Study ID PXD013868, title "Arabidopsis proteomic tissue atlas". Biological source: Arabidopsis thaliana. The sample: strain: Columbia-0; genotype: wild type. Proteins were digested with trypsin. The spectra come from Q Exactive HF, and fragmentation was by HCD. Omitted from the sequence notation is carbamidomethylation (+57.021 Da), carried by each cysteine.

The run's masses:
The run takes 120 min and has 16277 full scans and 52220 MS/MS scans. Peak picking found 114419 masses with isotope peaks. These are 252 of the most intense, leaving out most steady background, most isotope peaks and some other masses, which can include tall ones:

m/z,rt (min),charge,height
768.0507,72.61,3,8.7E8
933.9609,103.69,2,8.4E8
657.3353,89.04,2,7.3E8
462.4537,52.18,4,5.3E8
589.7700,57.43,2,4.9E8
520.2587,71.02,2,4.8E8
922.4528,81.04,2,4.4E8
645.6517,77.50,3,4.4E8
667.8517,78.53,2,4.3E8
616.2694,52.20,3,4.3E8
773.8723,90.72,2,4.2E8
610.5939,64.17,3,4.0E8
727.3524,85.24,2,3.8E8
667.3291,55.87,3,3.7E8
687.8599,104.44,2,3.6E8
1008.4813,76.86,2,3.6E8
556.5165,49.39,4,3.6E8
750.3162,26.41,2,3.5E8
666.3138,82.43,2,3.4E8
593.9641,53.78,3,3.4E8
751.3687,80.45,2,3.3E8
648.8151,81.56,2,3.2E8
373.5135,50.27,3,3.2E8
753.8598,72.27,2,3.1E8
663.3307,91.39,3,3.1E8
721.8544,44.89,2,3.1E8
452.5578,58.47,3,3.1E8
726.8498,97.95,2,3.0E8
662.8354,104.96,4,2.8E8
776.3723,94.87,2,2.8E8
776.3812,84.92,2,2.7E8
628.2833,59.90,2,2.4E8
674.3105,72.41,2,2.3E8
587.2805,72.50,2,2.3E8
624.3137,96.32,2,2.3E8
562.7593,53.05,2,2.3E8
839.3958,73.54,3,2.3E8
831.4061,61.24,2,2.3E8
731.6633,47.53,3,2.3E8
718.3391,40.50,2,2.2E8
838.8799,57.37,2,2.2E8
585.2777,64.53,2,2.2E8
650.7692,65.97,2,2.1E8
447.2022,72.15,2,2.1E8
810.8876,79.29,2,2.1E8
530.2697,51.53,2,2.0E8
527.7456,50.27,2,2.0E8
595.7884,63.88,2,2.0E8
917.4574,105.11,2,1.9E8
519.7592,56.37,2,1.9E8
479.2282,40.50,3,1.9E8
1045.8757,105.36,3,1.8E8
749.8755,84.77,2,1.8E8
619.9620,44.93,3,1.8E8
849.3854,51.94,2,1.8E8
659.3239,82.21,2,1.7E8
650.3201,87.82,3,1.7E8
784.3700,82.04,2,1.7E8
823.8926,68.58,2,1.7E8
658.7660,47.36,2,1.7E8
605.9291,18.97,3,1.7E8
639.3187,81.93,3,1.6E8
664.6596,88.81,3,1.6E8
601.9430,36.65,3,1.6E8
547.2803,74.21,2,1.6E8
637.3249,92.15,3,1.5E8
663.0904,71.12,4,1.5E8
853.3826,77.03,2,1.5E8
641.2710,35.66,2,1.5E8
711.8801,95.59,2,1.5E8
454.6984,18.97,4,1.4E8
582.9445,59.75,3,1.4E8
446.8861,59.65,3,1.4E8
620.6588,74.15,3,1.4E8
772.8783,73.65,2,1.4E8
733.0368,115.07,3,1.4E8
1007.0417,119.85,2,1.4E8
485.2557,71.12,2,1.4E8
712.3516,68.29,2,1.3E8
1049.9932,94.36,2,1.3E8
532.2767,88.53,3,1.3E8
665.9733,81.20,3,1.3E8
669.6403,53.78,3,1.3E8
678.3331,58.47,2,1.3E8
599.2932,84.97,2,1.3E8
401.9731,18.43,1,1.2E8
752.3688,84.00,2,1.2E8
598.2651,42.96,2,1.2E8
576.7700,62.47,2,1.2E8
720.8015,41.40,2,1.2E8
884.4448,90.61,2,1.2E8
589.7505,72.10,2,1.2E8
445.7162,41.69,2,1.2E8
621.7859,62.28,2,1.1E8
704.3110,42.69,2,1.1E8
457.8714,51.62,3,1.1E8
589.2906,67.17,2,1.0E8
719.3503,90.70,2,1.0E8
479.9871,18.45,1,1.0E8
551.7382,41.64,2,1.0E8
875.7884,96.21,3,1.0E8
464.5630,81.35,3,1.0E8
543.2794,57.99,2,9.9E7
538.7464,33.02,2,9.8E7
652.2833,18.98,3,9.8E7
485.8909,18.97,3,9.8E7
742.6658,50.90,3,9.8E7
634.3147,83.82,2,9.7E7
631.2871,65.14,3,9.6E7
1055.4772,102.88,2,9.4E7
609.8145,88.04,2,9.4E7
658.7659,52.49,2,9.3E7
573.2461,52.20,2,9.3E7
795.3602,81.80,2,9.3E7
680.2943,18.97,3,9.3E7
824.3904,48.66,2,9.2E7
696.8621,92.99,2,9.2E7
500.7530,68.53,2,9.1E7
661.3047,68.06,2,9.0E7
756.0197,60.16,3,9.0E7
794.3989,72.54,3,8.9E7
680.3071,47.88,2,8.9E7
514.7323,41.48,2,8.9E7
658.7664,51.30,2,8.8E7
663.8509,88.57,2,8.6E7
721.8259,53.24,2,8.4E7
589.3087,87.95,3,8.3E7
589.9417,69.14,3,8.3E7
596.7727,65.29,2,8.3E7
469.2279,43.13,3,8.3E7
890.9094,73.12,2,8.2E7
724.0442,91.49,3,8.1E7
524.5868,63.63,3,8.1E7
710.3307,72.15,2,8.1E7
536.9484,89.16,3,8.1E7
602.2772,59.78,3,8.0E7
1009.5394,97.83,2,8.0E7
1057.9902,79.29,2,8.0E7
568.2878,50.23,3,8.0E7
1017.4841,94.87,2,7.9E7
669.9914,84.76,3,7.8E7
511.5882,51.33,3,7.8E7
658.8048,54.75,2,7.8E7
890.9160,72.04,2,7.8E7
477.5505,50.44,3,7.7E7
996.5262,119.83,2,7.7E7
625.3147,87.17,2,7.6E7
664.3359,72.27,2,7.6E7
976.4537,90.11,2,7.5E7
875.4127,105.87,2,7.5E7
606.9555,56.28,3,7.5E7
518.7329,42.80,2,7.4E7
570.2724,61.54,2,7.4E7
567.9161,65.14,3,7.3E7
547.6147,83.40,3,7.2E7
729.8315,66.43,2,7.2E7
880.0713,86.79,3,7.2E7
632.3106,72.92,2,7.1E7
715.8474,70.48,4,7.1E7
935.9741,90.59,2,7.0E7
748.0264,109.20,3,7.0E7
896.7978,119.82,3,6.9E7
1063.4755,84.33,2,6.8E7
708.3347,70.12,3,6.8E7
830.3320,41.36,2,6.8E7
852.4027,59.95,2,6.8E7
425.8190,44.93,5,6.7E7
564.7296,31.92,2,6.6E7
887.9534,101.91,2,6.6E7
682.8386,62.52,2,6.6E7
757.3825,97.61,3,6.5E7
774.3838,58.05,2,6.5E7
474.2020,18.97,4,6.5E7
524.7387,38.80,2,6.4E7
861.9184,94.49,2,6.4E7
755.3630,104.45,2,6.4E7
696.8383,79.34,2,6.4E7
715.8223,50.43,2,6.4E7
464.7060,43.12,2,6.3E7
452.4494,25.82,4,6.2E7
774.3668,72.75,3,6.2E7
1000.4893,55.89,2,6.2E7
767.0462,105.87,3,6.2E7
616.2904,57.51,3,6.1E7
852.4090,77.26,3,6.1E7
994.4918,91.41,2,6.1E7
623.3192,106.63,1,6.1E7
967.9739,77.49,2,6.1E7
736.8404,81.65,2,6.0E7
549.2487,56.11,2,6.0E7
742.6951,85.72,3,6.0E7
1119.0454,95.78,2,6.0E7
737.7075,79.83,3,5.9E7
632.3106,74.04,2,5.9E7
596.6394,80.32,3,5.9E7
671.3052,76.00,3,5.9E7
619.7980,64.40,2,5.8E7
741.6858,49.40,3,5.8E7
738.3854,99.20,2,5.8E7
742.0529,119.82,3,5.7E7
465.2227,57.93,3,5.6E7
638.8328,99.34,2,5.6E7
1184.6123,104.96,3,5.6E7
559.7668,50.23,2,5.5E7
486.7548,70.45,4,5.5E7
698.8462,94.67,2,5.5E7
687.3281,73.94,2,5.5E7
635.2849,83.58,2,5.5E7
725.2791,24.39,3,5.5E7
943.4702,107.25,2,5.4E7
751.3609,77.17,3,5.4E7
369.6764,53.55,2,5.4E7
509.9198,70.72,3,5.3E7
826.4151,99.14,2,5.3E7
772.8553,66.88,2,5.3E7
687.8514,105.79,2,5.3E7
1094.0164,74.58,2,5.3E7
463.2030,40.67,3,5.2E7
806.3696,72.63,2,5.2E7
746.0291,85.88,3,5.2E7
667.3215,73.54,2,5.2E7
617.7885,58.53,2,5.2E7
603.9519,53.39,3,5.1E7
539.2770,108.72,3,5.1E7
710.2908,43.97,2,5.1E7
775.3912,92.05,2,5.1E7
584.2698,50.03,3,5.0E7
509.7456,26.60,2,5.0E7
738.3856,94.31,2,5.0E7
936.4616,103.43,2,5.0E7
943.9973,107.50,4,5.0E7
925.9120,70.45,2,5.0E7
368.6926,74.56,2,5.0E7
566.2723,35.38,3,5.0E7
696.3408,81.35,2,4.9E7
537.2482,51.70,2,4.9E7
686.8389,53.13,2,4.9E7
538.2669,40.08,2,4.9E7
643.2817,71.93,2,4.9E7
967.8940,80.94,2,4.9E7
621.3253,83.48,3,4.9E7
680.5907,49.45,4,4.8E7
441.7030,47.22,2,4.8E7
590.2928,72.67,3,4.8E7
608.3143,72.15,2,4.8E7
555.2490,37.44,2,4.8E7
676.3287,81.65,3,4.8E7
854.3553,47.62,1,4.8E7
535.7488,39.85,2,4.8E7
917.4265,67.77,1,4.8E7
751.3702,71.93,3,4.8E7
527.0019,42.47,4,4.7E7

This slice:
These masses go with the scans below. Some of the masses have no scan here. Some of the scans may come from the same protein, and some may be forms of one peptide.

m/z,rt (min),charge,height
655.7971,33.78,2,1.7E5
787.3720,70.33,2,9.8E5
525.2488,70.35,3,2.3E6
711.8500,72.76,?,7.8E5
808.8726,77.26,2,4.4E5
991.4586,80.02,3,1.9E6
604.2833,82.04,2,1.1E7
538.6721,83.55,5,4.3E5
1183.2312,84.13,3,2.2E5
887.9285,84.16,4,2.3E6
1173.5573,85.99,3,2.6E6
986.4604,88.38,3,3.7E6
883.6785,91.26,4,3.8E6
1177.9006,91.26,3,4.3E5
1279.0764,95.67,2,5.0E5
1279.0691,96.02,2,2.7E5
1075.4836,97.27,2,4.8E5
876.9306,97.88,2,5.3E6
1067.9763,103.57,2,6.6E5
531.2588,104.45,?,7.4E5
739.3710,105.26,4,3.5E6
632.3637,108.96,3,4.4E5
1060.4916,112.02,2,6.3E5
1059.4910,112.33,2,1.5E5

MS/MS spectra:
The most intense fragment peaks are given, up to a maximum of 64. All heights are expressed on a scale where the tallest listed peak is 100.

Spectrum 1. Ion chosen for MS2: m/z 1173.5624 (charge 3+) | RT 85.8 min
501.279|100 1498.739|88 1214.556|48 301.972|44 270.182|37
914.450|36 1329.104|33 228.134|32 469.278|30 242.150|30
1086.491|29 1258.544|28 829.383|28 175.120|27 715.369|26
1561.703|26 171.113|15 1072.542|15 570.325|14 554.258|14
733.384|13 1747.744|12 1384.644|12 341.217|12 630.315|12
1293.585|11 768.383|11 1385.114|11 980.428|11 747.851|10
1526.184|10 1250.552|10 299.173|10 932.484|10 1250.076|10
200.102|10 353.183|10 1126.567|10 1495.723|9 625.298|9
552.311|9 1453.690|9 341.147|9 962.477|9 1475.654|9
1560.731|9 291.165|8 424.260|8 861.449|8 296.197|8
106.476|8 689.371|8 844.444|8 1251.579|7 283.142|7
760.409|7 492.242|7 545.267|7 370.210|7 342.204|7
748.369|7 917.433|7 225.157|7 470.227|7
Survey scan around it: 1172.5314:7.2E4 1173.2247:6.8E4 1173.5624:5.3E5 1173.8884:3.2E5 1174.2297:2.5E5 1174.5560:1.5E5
Annotated peaks: 501.279 [y4], 1214.556 [y23^2], 270.182 [b3], 914.450 [y7], 1329.104 [y26^2], 228.134 [int VQ], 469.278 [b5], 1086.491 [y9], 1258.544 [y11], 175.120 [y1], 171.113 [b2], 1072.542 [b11-H2O], 570.325 [b6], 733.384 [b7], 341.217 [int LVQ], 630.315 [y5], 1293.585 [y25^2], 299.173 [int VQA], 932.484 [b9], 1250.076 [y24^2], 200.102 [int QA], 552.311 [b6-H2O], 861.449 [b8], 470.227 [int PLSGD]
Likeliest peptide: GLVQATYQASAPLSGDVLGQTSDGDGDFHEPQTR via the M+1 peak - 90%
Source protein: Calcium-dependent lipid-binding family protein (At1g48090, A0A1P8AMQ1)

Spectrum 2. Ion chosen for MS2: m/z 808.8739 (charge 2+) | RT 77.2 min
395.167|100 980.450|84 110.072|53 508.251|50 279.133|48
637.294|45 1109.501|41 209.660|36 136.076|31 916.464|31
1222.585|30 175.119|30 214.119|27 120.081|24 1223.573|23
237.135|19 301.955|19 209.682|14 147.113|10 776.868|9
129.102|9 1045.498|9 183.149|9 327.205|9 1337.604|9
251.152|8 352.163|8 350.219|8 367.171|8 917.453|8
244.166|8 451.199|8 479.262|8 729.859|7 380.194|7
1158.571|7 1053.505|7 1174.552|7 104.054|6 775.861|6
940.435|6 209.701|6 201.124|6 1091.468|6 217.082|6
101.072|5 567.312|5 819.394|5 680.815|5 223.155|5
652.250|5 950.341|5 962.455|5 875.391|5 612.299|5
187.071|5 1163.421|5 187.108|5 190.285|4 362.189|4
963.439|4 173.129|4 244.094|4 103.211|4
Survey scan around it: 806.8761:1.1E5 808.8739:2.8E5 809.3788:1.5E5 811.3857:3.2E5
Annotated peaks: 395.167 [b3], 980.450 [y8], 110.072 [H immonium], 508.251 [b4], 637.294 [b5], 1109.501 [y9], 1222.585 [y10], 175.119 [y1], 120.081 [F immonium], 237.135 [int VH], 776.868 [precursor-CH4SO^2], 1045.498 [y9-CH4SO], 251.152 [int HL], 350.219 [int VHL], 367.171 [a3], 451.199 [y3], 479.262 [int VHLE], 729.859 [y12^2], 380.194 [int HLE], 104.054 [M immonium], 819.394 [y7-CH4SO], 223.155 [int HL-CO]
Likeliest peptide: (carb)-DVHLEPVAFDM(ox)ER - 80%
Source protein: Long chain acyl-CoA synthetase 5 (LACS5, Q9T009), if the peptide is right

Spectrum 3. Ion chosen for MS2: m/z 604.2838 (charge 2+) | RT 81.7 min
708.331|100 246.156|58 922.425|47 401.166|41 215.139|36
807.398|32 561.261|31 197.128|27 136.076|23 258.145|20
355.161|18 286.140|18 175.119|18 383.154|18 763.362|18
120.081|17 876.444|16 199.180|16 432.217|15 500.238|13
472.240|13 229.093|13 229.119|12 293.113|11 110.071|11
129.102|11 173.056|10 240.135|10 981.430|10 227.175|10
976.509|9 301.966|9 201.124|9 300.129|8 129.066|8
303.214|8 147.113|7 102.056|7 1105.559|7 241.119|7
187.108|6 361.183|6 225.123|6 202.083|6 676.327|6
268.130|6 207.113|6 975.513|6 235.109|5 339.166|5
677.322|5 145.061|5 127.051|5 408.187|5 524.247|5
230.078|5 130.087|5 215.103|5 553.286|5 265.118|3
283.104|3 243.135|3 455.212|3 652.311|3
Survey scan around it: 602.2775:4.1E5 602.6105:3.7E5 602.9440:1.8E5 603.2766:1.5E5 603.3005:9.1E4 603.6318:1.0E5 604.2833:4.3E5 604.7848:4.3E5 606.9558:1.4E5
Annotated peaks: 708.331 [y6], 246.156 [y2], 922.425 [y8], 401.166 [b4], 807.398 [y7], 561.261 [y5], 258.145 [a3], 286.140 [b3], 175.119 [y1], 383.154 [b4-H2O], 120.081 [F immonium], 432.217 [y4], 500.238 [b5], 472.240 [a5], 229.119 [int LD], 173.056 [b2], 201.124 [int LD-CO], 102.056 [E immonium], 187.108 [int DV-CO], 361.183 [y3], 268.130 [b3-H2O], 145.061 [a2], 215.103 [int DV]
Likeliest peptide: N(deam)GLDVFEADAR - 99%
Source protein: Probable pectin methyltransferase QUA3 (QUA3, Q93W95)

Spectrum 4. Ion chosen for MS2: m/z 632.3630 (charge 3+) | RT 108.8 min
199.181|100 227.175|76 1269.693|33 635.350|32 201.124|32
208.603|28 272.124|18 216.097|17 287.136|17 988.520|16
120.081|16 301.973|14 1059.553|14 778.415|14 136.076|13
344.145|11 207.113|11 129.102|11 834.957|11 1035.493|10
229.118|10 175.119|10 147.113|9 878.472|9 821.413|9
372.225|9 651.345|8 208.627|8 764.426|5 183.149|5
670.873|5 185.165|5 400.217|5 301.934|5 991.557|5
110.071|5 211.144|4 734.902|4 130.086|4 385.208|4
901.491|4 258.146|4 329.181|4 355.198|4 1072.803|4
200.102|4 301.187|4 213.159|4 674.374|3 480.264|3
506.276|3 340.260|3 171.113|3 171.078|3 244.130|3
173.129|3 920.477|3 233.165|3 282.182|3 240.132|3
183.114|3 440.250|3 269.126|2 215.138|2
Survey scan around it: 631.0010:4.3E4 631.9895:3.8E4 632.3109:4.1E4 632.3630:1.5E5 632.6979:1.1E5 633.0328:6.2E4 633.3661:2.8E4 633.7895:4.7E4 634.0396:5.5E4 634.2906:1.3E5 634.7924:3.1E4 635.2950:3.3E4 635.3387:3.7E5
Annotated peaks: 199.181 [a2], 227.175 [b2], 1269.693 [y11], 635.350 [y11^2], 201.124 [int LS], 216.097 [int SGA], 287.136 [int SGAA], 988.520 [y8], 120.081 [F immonium], 1059.553 [y9], 778.415 [y15^2], 834.957 [y16^2], 175.119 [y1], 651.345 [y5], 764.426 [y6], 183.149 [int PL-CO], 670.873 [y12^2], 110.071 [H immonium], 211.144 [int PL], 734.902 [y14^2], 901.491 [y7], 258.146 [int LSG], 329.181 [int LSGA], 200.102 [int GAA], 506.276 [int PLASH], 340.260 [b3], 173.129 [int LS-CO], 282.182 [int APL], 240.132 [int AAP], 183.114 [int LS-H2O]
Likeliest peptide: IILSGAAPLASHIESFLR - 99%
Source protein: Long chain acyl-CoA synthetase 5 (LACS5, Q9T009)
Likely interfering peptide: DGVLVEGLFWK/2 at m/z 631.84, with 147.113 [y1], 272.124 [b3], 385.208 [b4], 878.472 [y7], 991.557 [y8]

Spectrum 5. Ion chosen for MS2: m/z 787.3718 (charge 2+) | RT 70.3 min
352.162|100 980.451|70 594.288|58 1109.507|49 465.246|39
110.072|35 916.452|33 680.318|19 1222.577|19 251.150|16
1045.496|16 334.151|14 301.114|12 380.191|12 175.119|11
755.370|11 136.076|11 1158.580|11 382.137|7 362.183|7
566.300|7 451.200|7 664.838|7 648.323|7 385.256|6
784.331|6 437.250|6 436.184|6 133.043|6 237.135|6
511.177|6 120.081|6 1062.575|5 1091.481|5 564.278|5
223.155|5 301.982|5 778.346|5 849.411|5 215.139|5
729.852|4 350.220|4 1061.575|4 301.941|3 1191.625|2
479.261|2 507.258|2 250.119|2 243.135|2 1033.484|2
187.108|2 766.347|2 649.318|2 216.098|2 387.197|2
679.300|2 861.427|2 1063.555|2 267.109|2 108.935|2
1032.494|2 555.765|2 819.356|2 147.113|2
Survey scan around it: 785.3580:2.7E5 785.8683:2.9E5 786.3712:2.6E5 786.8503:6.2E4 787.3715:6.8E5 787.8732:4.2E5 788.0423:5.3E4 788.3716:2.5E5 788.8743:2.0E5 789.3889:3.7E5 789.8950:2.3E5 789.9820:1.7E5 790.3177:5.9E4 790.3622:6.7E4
Annotated peaks: 352.162 [b3], 980.451 [y8], 594.288 [b5], 465.246 [b4], 110.072 [H immonium], 916.452 [y8-CH4SO], 680.318 [y11^2], 1222.577 [y10], 251.150 [int HL], 1045.496 [y9-CH4SO], 334.151 [b3-H2O], 380.191 [int HLE], 175.119 [y1], 755.370 [precursor-CH4SO^2], 1158.580 [y10-CH4SO], 362.183 [int HLE-H2O], 451.200 [y3], 648.323 [y11-CH4SO^2], 784.331 [y6], 437.250 [a4], 237.135 [int VH], 120.081 [F immonium], 1091.481 [y9-H2O], 223.155 [int HL-CO], 215.139 [int LE-CO], 729.852 [y12^2], 350.220 [int VHL], 479.261 [int VHLE], 243.135 [int LE], 187.108 [a2], 387.197 [y3-CH4SO]
Likeliest peptide: DVHLEPVAFDM(ox)ER - 99%
Source protein: Long chain acyl-CoA synthetase 5 (LACS5, Q9T009)

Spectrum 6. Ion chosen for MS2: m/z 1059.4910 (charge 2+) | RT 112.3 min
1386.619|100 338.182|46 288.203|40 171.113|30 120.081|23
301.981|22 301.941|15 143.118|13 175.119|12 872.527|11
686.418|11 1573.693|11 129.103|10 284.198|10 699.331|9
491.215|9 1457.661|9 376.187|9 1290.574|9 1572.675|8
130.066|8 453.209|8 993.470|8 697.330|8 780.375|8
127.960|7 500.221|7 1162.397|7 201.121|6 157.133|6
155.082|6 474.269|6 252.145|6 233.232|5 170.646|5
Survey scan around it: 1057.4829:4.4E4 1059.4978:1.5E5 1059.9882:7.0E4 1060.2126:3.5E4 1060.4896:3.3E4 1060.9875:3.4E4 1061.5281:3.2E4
Annotated peaks: 1386.619 [y11], 338.182 [y2], 171.113 [b2], 120.081 [F immonium], 143.118 [a2], 175.119 [y1], 284.198 [b3], 491.215 [int LDFD], 1457.661 [y12], 376.187 [int LDF], 1572.675 [y13], 453.209 [y3], 697.330 [y5]
Likeliest peptide: AVLDFDAPCSTMLLMDYR - 99%
Source protein: Calcium-dependent lipid-binding family protein (At1g48090, A0A1P8AMQ1)

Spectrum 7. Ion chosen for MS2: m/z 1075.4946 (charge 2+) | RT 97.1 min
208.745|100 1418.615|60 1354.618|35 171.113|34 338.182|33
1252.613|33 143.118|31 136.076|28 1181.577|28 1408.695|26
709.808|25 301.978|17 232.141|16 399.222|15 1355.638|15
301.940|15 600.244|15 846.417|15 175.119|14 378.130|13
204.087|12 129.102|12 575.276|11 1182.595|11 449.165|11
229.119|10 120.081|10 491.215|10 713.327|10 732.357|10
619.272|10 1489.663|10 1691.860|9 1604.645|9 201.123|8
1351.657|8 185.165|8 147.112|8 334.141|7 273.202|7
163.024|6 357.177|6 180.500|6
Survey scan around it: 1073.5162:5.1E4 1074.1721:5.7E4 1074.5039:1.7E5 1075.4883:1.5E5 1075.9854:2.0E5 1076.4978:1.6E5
Against scan 6, the neutral mass is about 32.01 Da heavier. The peaks in common include that scan's b2, y1 and y2. Moved by the same mass: scan 6's y11 to 1418.615, y12 to 1489.663.
Annotated peaks: 1418.615 [y11], 1354.618 [y11-CH4SO], 171.113 [b2], 338.182 [y2], 143.118 [a2], 136.076 [Y immonium], 709.808 [y11^2], 399.222 [b4], 600.244 [y4], 175.119 [y1], 378.130 [int DFD], 449.165 [int DFDA], 120.081 [F immonium], 491.215 [int LDFD], 713.327 [y5], 732.357 [b7], 1489.663 [y12], 334.141 [int FDA]
Likeliest peptide: AVLDFDAPCSTM(ox)LLM(ox)DYR - 90%
Source protein: Calcium-dependent lipid-binding family protein (At1g48090, A0A1P8AMQ1)

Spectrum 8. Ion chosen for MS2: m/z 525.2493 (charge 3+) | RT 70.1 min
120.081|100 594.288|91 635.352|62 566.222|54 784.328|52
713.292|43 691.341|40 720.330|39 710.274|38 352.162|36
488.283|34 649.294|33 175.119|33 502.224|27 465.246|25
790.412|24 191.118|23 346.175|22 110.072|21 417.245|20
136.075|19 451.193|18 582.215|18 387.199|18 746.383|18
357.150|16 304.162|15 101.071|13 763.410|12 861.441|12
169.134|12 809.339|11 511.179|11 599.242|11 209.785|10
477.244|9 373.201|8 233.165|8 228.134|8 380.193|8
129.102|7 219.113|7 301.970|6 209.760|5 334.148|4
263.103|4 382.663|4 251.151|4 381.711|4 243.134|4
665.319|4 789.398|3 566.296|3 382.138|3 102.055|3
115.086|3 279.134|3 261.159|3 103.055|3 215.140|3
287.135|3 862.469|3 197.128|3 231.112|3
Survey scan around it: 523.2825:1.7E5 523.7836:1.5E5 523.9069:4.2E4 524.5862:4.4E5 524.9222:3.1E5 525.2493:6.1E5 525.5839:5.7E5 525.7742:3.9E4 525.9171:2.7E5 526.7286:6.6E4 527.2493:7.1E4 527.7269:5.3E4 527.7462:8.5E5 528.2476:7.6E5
The same neutral mass as scan 5, at another charge and at about the same time. Shared peaks include that scan's b3, b4, b5, y1, y3 and y6.
Annotated peaks: 120.081 [F immonium], 594.288 [b5], 566.222 [y4], 784.328 [y6], 713.292 [y5], 691.341 [b6], 720.330 [y6-CH4SO], 352.162 [b3], 649.294 [y5-CH4SO], 175.119 [y1], 502.224 [y4-CH4SO], 465.246 [b4], 790.412 [b7], 191.118 [int AF-CO], 346.175 [b6^2], 110.072 [H immonium], 451.193 [y3], 387.199 [y3-CH4SO], 357.150 [y5^2], 304.162 [y2], 861.441 [b8], 169.134 [int PV-CO], 477.244 [int HLEP], 380.193 [int HLE], 219.113 [int AF], 334.148 [b3-H2O], 263.103 [int FD], 251.151 [int HL], 243.134 [int LE], 566.296 [a5], 102.055 [E immonium], 215.140 [int LE-CO], 287.135 [y2-NH3], 197.128 [int PV]
Likeliest peptide: DVHLEPVAFDM(ox)ER - 99%
Source protein: Long chain acyl-CoA synthetase 5 (LACS5, Q9T009)
Likely interfering peptide: DEHEAQVQFALER/3 at m/z 524.59, with 382.138 [b3], 417.245 [y3], 488.283 [y4], 511.179 [b4], 582.215 [b5], 635.352 [y5], 710.274 [b6], 763.410 [y6], 809.339 [b7]

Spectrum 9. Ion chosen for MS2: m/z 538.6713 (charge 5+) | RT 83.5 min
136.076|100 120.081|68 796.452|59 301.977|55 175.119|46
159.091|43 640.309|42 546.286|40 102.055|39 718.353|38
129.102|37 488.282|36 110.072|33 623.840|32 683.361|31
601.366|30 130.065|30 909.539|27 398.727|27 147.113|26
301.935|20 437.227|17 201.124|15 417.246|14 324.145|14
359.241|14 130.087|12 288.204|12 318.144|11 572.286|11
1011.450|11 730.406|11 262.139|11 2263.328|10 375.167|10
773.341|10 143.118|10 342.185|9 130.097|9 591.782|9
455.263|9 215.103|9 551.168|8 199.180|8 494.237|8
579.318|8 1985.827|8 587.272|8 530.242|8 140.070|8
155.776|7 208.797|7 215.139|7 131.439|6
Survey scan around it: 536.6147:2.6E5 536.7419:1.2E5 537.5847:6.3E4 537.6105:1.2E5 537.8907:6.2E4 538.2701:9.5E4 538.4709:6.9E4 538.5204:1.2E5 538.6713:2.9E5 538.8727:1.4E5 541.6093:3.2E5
Annotated peaks: 120.081 [F immonium], 796.452 [b6], 640.309 [y11^2], 102.055 [E immonium], 129.102 [y1-H2O], 110.072 [H immonium], 683.361 [b5], 909.539 [b7], 398.727 [b6^2], 147.113 [y1], 130.087 [y1-NH3], 262.139 [y2], 342.185 [b5^2], 591.782 [y10^2], 455.263 [b7^2]
Likeliest peptide: RHLFELLVDGNDPSNSEKFDIDK via the M+1 peak - 85% or RHLFELLVDGN(deam)DPSNSEKFDIDK - 5%
The 1 Da shift has two readings: isotope or deamidation.
Source protein: Calcium-dependent lipid-binding family protein (At1g48090, A0A1P8AMQ1)

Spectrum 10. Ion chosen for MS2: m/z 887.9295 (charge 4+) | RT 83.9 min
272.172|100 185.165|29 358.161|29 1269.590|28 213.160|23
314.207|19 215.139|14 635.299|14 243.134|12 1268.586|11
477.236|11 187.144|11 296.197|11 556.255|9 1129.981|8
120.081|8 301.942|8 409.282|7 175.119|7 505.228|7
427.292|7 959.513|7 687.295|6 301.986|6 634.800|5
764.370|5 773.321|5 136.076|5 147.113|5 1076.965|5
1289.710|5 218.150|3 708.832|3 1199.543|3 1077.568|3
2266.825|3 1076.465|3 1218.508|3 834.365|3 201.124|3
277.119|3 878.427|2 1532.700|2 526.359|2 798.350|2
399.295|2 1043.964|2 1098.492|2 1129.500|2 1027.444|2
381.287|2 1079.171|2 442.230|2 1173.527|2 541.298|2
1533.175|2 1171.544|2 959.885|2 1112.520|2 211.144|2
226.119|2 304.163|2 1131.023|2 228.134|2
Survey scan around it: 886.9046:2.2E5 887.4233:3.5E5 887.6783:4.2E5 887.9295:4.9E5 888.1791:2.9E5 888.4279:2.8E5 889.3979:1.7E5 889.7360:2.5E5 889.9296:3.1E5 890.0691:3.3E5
Annotated peaks: 272.172 [y2], 185.165 [a2], 213.160 [b2], 314.207 [b3], 215.139 [int TL], 243.134 [int IE], 187.144 [int TL-CO], 296.197 [b3-H2O], 409.282 [b4-H2O], 175.119 [y1], 427.292 [b4], 773.321 [y6], 136.076 [Y immonium], 1289.710 [b12], 201.124 [int VT], 526.359 [b5], 798.350 [y14^2], 399.295 [a4], 1129.500 [y19^2], 211.144 [int PI], 226.119 [int QP]
Likeliest peptide: LVTLVEAGQHLQPIEYCPAEAVAHM(ox)PCEDPR via the M+2 peak - 90%
Source protein: Probable pectin methyltransferase QUA3 (QUA3, Q93W95)

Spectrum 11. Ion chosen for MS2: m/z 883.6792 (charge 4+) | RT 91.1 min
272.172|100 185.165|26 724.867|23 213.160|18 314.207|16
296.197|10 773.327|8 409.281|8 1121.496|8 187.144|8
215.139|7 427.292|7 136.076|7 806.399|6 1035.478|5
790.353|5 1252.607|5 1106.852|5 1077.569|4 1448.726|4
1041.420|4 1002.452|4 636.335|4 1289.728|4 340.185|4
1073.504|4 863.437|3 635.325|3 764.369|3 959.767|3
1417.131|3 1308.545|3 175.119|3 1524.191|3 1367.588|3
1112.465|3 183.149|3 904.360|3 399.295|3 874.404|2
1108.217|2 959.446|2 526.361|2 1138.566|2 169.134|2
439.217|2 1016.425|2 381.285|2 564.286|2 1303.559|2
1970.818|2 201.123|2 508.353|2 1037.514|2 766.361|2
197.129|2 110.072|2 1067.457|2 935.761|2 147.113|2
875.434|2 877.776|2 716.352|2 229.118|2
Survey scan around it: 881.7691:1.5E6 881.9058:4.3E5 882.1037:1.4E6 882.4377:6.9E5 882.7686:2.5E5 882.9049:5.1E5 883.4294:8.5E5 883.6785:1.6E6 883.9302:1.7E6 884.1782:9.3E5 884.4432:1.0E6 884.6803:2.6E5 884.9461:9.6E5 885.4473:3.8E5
Annotated peaks: 272.172 [y2], 185.165 [a2], 213.160 [b2], 314.207 [b3], 296.197 [b3-H2O], 773.327 [y6], 409.281 [b4-H2O], 1121.496 [y19^2], 187.144 [int TL-CO], 215.139 [int TL], 427.292 [b4], 136.076 [Y immonium], 1035.478 [y27^3], 790.353 [y14^2], 1106.852 [y29^3], 1041.420 [y8], 1002.452 [y26^3], 1289.728 [b12], 340.185 [int PIE], 175.119 [y1], 1112.465 [y9], 904.360 [y7], 399.295 [a4], 959.446 [y25^3], 526.361 [b5], 439.217 [int VAHM], 1016.425 [y17^2], 201.123 [int VT], 508.353 [b5-H2O], 197.129 [int TL-H2O], 110.072 [H immonium], 935.761 [y24^3], 229.118 [int VE]
Likeliest peptide: LVTLVEAGQHLQPIEYCPAEAVAHMPCEDPR via the M+1 peak - 99%
Source protein: Probable pectin methyltransferase QUA3 (QUA3, Q93W95)

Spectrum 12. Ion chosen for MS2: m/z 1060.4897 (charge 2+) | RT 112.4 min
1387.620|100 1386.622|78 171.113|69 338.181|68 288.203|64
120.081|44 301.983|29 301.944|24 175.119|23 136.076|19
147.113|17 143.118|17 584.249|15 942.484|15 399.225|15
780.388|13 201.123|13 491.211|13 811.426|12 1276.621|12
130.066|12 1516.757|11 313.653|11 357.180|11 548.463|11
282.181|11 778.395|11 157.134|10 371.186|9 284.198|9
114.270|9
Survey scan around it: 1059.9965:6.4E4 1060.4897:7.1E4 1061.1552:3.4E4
Annotated peaks: 1387.620 [y11+i], 1386.622 [y11], 171.113 [b2], 338.181 [y2], 120.081 [F immonium], 175.119 [y1], 136.076 [Y immonium], 143.118 [a2], 584.249 [y4], 399.225 [b4], 491.211 [int LDFD], 284.198 [b3]
Likeliest peptide: AVLDFDAPCSTMLLMDYR via the M+2 peak - 90%
Source protein: Calcium-dependent lipid-binding family protein (At1g48090, A0A1P8AMQ1)

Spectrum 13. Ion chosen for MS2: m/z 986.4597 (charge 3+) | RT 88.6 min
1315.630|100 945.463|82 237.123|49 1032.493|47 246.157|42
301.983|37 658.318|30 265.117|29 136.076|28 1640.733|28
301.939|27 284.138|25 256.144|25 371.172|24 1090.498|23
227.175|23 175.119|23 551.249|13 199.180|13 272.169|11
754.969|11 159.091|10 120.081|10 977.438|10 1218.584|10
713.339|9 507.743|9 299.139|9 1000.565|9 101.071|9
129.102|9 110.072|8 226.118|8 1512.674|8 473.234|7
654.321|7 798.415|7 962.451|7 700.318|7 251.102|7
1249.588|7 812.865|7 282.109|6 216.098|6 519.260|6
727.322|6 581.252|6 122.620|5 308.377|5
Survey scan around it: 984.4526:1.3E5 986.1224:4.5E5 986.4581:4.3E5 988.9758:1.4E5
Annotated peaks: 1315.630 [y12], 945.463 [y9], 237.123 [a2], 1032.493 [y10], 246.157 [y2], 658.318 [y12^2], 265.117 [b2], 136.076 [Y immonium], 1640.733 [b15], 284.138 [int PW], 256.144 [int PW-CO], 371.172 [int PWS], 175.119 [y1], 551.249 [b5], 159.091 [W immonium], 1218.584 [y11], 713.339 [y13-H2O^2], 507.743 [y10-H2O^2], 101.071 [Q immonium], 110.072 [H immonium], 226.118 [int QP], 1512.674 [b14], 473.234 [y9^2], 962.451 [b17^2], 251.102 [int YS], 216.098 [y4-NH3^2], 519.260 [y5]
Likeliest peptide: TYSQAPVDHMPDGIQPWSPTDLASDAR via the M+2 peak - 90%
Source protein: Calcium-dependent lipid-binding family protein (At1g48090, A0A1P8AMQ1)

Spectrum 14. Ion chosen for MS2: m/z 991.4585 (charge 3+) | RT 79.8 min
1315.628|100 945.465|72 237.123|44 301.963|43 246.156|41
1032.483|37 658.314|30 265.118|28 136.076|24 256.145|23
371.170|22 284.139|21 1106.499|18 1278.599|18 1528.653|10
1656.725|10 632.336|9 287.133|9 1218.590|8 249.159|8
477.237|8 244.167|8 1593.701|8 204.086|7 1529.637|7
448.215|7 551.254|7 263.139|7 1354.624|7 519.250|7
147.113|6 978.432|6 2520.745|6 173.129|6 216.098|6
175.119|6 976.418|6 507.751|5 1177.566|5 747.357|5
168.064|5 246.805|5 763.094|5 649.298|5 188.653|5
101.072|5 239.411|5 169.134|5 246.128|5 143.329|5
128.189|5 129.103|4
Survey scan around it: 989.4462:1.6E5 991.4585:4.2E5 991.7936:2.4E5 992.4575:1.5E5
Annotated peaks: 1315.628 [y12], 945.465 [y9], 237.123 [a2], 246.156 [y2], 1032.483 [y10], 658.314 [y12^2], 265.118 [b2], 136.076 [Y immonium], 256.145 [int PW-CO], 371.170 [int PWS], 284.139 [int PW], 1528.653 [b14], 1656.725 [b15], 632.336 [y6], 287.133 [int SQA], 1218.590 [y11], 448.215 [y4], 551.254 [b5], 1354.624 [b25-H2O^2], 519.250 [y5], 978.432 [y18-NH3^2], 216.098 [y4-NH3^2], 175.119 [y1], 507.751 [y10-H2O^2], 747.357 [b7], 101.072 [Q immonium]
Likeliest peptide: TYSQAPVDHM(ox)PDGIQPWSPTDLASDAR via the M+1 peak - 98%
Source protein: Calcium-dependent lipid-binding family protein (At1g48090, A0A1P8AMQ1)

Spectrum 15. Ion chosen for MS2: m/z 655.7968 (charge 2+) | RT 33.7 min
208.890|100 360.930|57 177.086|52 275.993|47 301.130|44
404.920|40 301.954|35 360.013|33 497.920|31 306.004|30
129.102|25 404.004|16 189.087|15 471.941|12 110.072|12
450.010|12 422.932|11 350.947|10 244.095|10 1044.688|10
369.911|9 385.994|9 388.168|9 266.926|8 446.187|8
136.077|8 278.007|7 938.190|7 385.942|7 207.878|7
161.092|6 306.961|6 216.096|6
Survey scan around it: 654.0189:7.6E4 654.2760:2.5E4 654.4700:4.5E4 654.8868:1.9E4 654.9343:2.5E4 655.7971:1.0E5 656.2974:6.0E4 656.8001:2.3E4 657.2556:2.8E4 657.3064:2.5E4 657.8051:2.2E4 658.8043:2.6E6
Annotated peaks: 177.086 [y2], 301.130 [b2], 110.072 [H immonium], 388.168 [b3], 136.077 [Y immonium]
Likeliest peptide: YHSLSTTDQTSA - 90%
Source protein: Phosphoglycerate mutase family protein (At3g60440, F4JBU0)

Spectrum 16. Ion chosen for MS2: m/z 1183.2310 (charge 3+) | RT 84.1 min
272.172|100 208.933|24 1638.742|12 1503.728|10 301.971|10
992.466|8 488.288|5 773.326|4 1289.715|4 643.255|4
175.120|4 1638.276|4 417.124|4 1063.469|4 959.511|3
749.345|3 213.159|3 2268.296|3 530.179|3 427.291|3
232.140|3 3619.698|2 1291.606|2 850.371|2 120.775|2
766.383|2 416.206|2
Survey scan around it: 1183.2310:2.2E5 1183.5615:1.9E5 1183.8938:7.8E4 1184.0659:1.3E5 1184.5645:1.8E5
Annotated peaks: 272.172 [y2], 773.326 [y6], 1289.715 [b12], 175.120 [y1], 1638.276 [b29^2], 213.159 [b2], 427.291 [b4]
Likeliest peptide: LVTLVEAGQHLQPIEYCPAEAVAHM(ox)PCEDPR via the M+1 peak - 60%
Source protein: Probable pectin methyltransferase QUA3 (QUA3, Q93W95), if the peptide is right

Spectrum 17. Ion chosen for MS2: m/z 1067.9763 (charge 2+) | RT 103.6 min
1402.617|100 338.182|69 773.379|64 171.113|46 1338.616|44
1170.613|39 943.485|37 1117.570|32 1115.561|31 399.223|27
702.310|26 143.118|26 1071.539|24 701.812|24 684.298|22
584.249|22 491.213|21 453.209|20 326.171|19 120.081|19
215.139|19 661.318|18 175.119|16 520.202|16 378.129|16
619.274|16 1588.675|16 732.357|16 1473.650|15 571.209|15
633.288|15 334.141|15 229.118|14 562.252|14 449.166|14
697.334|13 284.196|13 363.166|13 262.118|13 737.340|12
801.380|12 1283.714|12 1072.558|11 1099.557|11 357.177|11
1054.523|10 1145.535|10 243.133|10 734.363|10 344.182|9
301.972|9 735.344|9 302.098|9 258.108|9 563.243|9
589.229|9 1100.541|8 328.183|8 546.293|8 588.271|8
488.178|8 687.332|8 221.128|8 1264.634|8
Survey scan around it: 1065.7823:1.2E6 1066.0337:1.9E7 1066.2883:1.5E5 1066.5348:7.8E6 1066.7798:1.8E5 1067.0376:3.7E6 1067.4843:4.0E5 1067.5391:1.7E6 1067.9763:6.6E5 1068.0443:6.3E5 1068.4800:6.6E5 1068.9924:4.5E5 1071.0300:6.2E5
Annotated peaks: 1402.617 [y11], 338.182 [y2], 171.113 [b2], 1338.616 [y11-CH4SO], 399.223 [b4], 702.310 [y11^2+i], 143.118 [a2], 701.812 [y11^2], 584.249 [y4], 491.213 [int LDFD], 453.209 [y3], 120.081 [F immonium], 661.318 [b6], 175.119 [y1], 378.129 [int DFD], 1588.675 [y13], 732.357 [b7], 1473.650 [y12], 334.141 [int FDA], 449.166 [int DFDA], 697.334 [y5], 284.196 [b3], 1145.535 [y9], 546.293 [b5]
Likeliest peptide: AVLDFDAPCSTM(ox)LLMDYR via the M+1 peak - 90%
Source protein: Calcium-dependent lipid-binding family protein (At1g48090, A0A1P8AMQ1)

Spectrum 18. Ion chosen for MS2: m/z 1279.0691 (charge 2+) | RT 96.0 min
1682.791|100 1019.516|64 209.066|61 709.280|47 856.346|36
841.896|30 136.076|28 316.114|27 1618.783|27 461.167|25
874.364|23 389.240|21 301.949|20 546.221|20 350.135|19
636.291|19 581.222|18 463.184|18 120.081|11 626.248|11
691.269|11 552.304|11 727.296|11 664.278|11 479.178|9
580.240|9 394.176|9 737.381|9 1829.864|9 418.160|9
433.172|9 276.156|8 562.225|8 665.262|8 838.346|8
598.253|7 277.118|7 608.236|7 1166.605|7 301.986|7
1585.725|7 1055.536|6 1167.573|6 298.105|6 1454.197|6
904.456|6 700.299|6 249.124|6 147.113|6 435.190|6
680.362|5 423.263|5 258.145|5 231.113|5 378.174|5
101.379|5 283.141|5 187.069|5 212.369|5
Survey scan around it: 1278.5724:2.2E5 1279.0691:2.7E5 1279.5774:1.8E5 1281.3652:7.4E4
Annotated peaks: 1682.791 [y17], 1019.516 [y10], 709.280 [b6-H2O], 856.346 [b7-H2O], 841.896 [y17^2], 136.076 [Y immonium], 316.114 [b3], 1618.783 [y17-CH4SO], 461.167 [b4-H2O], 874.364 [b7], 389.240 [y3], 350.135 [int GEY], 120.081 [F immonium], 626.248 [b5], 552.304 [y4], 727.296 [b6], 479.178 [b4], 737.381 [y6], 1829.864 [y18], 276.156 [y2], 598.253 [a5], 608.236 [b5-H2O], 1585.725 [y16], 298.105 [b3-H2O], 904.456 [y9-H2O], 249.124 [int FT], 147.113 [y1], 680.362 [y5], 258.145 [y2-H2O], 231.113 [int FT-H2O], 283.141 [int PGGA], 187.069 [b2]
Likeliest peptide: EGEYFTFPGGGTM(ox)FPGGAGQYIEK via the M+1 peak - 98%
Source protein: Probable pectin methyltransferase QUA3 (QUA3, Q93W95)

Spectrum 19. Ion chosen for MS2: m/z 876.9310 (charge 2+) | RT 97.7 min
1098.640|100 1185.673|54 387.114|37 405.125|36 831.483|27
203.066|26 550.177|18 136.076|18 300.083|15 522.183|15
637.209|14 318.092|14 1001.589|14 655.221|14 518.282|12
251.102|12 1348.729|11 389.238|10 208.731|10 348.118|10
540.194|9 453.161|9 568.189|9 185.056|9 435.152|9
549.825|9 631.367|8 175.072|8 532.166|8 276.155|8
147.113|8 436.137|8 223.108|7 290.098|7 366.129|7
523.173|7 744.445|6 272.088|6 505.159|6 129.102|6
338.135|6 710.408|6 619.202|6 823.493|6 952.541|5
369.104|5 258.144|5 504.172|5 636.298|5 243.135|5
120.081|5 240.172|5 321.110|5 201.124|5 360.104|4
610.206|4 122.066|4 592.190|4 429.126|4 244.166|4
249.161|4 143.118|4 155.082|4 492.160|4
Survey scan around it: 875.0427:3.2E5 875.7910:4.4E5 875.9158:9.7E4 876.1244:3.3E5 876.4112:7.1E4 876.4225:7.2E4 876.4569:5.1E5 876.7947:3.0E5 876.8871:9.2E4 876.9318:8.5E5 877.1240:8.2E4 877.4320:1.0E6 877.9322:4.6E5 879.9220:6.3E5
Annotated peaks: 1098.640 [y10], 1185.673 [y11], 387.114 [b4-H2O], 405.125 [b4], 831.483 [y7], 203.066 [b2], 550.177 [b5-H2O], 136.076 [Y immonium], 300.083 [b3-H2O], 637.209 [b6-H2O], 318.092 [b3], 1001.589 [y9], 655.221 [b6], 518.282 [y4], 251.102 [int SY], 1348.729 [y12], 389.238 [y3], 348.118 [int DSY-H2O], 540.194 [a5], 453.161 [int SDSY], 568.189 [b5], 185.056 [b2-H2O], 549.825 [y10^2], 631.367 [y5], 175.072 [a2], 276.155 [y2], 147.113 [y1], 223.108 [int SY-CO], 290.098 [a3], 366.129 [int DSY], 744.445 [y6], 129.102 [y1-H2O], 338.135 [int SYS], 258.144 [y2-H2O], 243.135 [int LE], 201.124 [int IS], 155.082 [int PG]
Likeliest peptide: DSDSYSPGISLLELEK - 99%
Source protein: Calcium-dependent lipid-binding family protein (At1g48090, A0A1P8AMQ1)

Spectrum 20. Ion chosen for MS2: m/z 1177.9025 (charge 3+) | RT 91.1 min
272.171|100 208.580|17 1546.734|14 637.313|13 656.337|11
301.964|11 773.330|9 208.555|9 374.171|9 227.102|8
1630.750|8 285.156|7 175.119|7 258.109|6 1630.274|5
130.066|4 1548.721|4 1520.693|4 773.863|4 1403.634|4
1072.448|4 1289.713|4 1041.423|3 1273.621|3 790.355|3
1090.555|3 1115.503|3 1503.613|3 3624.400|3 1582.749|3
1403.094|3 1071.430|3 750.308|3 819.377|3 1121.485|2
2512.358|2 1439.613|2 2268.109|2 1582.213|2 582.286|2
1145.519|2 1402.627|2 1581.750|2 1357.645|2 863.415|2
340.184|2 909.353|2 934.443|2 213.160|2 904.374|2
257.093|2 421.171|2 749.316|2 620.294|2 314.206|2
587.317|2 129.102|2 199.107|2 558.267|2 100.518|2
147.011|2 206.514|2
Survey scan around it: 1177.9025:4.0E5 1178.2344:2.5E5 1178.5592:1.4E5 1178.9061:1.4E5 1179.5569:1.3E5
Annotated peaks: 272.171 [y2], 773.330 [y6], 175.119 [y1], 258.109 [int EAG], 1630.274 [b29^2], 1289.713 [b12], 1041.423 [y8], 790.355 [y14^2], 1121.485 [y19^2], 340.184 [int PIE], 213.160 [b2], 904.374 [y7], 314.206 [b3]
Likeliest peptide: LVTLVEAGQHLQPIEYCPAEAVAHMPCEDPR via the M+1 peak - 90%
Source protein: Probable pectin methyltransferase QUA3 (QUA3, Q93W95)

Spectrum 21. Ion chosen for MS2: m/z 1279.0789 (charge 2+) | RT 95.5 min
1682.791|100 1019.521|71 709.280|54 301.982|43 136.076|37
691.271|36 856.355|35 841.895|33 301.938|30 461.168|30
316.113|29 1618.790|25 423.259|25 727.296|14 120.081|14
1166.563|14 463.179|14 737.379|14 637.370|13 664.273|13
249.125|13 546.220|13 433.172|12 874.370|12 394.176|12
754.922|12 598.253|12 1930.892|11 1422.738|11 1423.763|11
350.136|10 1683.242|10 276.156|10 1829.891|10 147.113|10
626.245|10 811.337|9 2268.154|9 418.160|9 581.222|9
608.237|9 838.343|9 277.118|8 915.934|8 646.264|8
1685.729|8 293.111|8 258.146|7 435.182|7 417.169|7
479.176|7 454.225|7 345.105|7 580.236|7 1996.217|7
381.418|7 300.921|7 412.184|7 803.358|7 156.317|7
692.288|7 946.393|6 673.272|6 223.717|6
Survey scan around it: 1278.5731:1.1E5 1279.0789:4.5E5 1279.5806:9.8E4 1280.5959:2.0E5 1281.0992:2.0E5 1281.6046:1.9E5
Annotated peaks: 1682.791 [y17], 1019.521 [y10], 709.280 [b6-H2O], 136.076 [Y immonium], 856.355 [b7-H2O], 841.895 [y17^2], 461.168 [b4-H2O], 316.113 [b3], 1618.790 [y17-CH4SO], 727.296 [b6], 120.081 [F immonium], 1166.563 [y11], 737.379 [y6], 249.125 [int FT], 874.370 [b7], 394.176 [int YFT-H2O], 598.253 [a5], 1930.892 [y19], 350.136 [int GEY], 276.156 [y2], 147.113 [y1], 626.245 [b5], 608.237 [b5-H2O], 293.111 [int EY], 258.146 [y2-H2O], 479.176 [b4], 412.184 [int YFT]
Likeliest peptide: EGEYFTFPGGGTM(ox)FPGGAGQYIEK via the M+1 peak - 85%
Source protein: Probable pectin methyltransferase QUA3 (QUA3, Q93W95)

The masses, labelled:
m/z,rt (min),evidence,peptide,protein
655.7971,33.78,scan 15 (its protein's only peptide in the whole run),YHSLSTTDQTSA,Phosphoglycerate mutase family protein (F4JBU0) (rests on one peptide)
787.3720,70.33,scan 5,DVHLEPVAFDM(ox)ER,LACS5
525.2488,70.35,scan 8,DVHLEPVAFDM(ox)ER,LACS5
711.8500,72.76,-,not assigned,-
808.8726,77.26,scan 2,(carb)-DVHLEPVAFDM(ox)ER (uncertain),"LACS5, if the peptide is right"
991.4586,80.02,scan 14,TYSQAPVDHM(ox)PDGIQPWSPTDLASDAR via the M+1 peak,Calcium-dependent lipid-binding family protein (A0A1P8AMQ1)
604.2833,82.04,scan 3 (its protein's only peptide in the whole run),N(deam)GLDVFEADAR,QUA3 (rests on one peptide)
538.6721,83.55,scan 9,RHLFELLVDGNDPSNSEKFDIDK via the M+1 peak,Calcium-dependent lipid-binding family protein (A0A1P8AMQ1)
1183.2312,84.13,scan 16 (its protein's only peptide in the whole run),LVTLVEAGQHLQPIEYCPAEAVAHM(ox)PCEDPR via the M+1 peak (uncertain),"QUA3, if the peptide is right (rests on one peptide)"
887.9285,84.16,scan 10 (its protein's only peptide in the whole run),LVTLVEAGQHLQPIEYCPAEAVAHM(ox)PCEDPR via the M+2 peak,QUA3 (rests on one peptide)
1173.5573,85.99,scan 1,GLVQATYQASAPLSGDVLGQTSDGDGDFHEPQTR via the M+1 peak,Calcium-dependent lipid-binding family protein (A0A1P8AMQ1)
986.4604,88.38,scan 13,TYSQAPVDHMPDGIQPWSPTDLASDAR via the M+2 peak,Calcium-dependent lipid-binding family protein (A0A1P8AMQ1)
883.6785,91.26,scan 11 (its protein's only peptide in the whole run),LVTLVEAGQHLQPIEYCPAEAVAHMPCEDPR via the M+1 peak,QUA3 (rests on one peptide)
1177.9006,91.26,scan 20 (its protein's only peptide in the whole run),LVTLVEAGQHLQPIEYCPAEAVAHMPCEDPR via the M+1 peak,QUA3 (rests on one peptide)
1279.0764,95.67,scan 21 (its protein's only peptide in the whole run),EGEYFTFPGGGTM(ox)FPGGAGQYIEK via the M+1 peak,QUA3 (rests on one peptide)
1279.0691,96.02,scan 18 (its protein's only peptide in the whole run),EGEYFTFPGGGTM(ox)FPGGAGQYIEK via the M+1 peak,QUA3 (rests on one peptide)
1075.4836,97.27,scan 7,AVLDFDAPCSTM(ox)LLM(ox)DYR,Calcium-dependent lipid-binding family protein (A0A1P8AMQ1)
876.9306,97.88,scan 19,DSDSYSPGISLLELEK,Calcium-dependent lipid-binding family protein (A0A1P8AMQ1)
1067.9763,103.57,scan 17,AVLDFDAPCSTM(ox)LLMDYR via the M+1 peak,Calcium-dependent lipid-binding family protein (A0A1P8AMQ1)
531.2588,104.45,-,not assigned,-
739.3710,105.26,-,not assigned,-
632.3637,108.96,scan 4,IILSGAAPLASHIESFLR,LACS5
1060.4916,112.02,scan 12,AVLDFDAPCSTMLLMDYR via the M+2 peak,Calcium-dependent lipid-binding family protein (A0A1P8AMQ1)
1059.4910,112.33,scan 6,AVLDFDAPCSTMLLMDYR,Calcium-dependent lipid-binding family protein (A0A1P8AMQ1)

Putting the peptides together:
- Scans 1, 6, 7, 9, 12, 13, 14, 17 and 19: 5 peptides of Calcium-dependent lipid-binding family protein (At1g48090, A0A1P8AMQ1). These scans cover residues 854-880, 977-1010, 1717-1734, 3297-3312 and 3497-3519 of its 4173 residues.
- Scans 3, 10, 11, 18, 20 and 21: 3 peptides of Probable pectin methyltransferase QUA3 (QUA3, Q93W95). These scans cover residues 68-98, 168-191 and 412-422 of its 600 residues. Scan 16 may belong here too.
- Scans 4, 5 and 8: 2 peptides of Long chain acyl-CoA synthetase 5 (LACS5, Q9T009). These scans cover residues 390-407 and 617-629 of its 666 residues. Scan 2 may belong here too.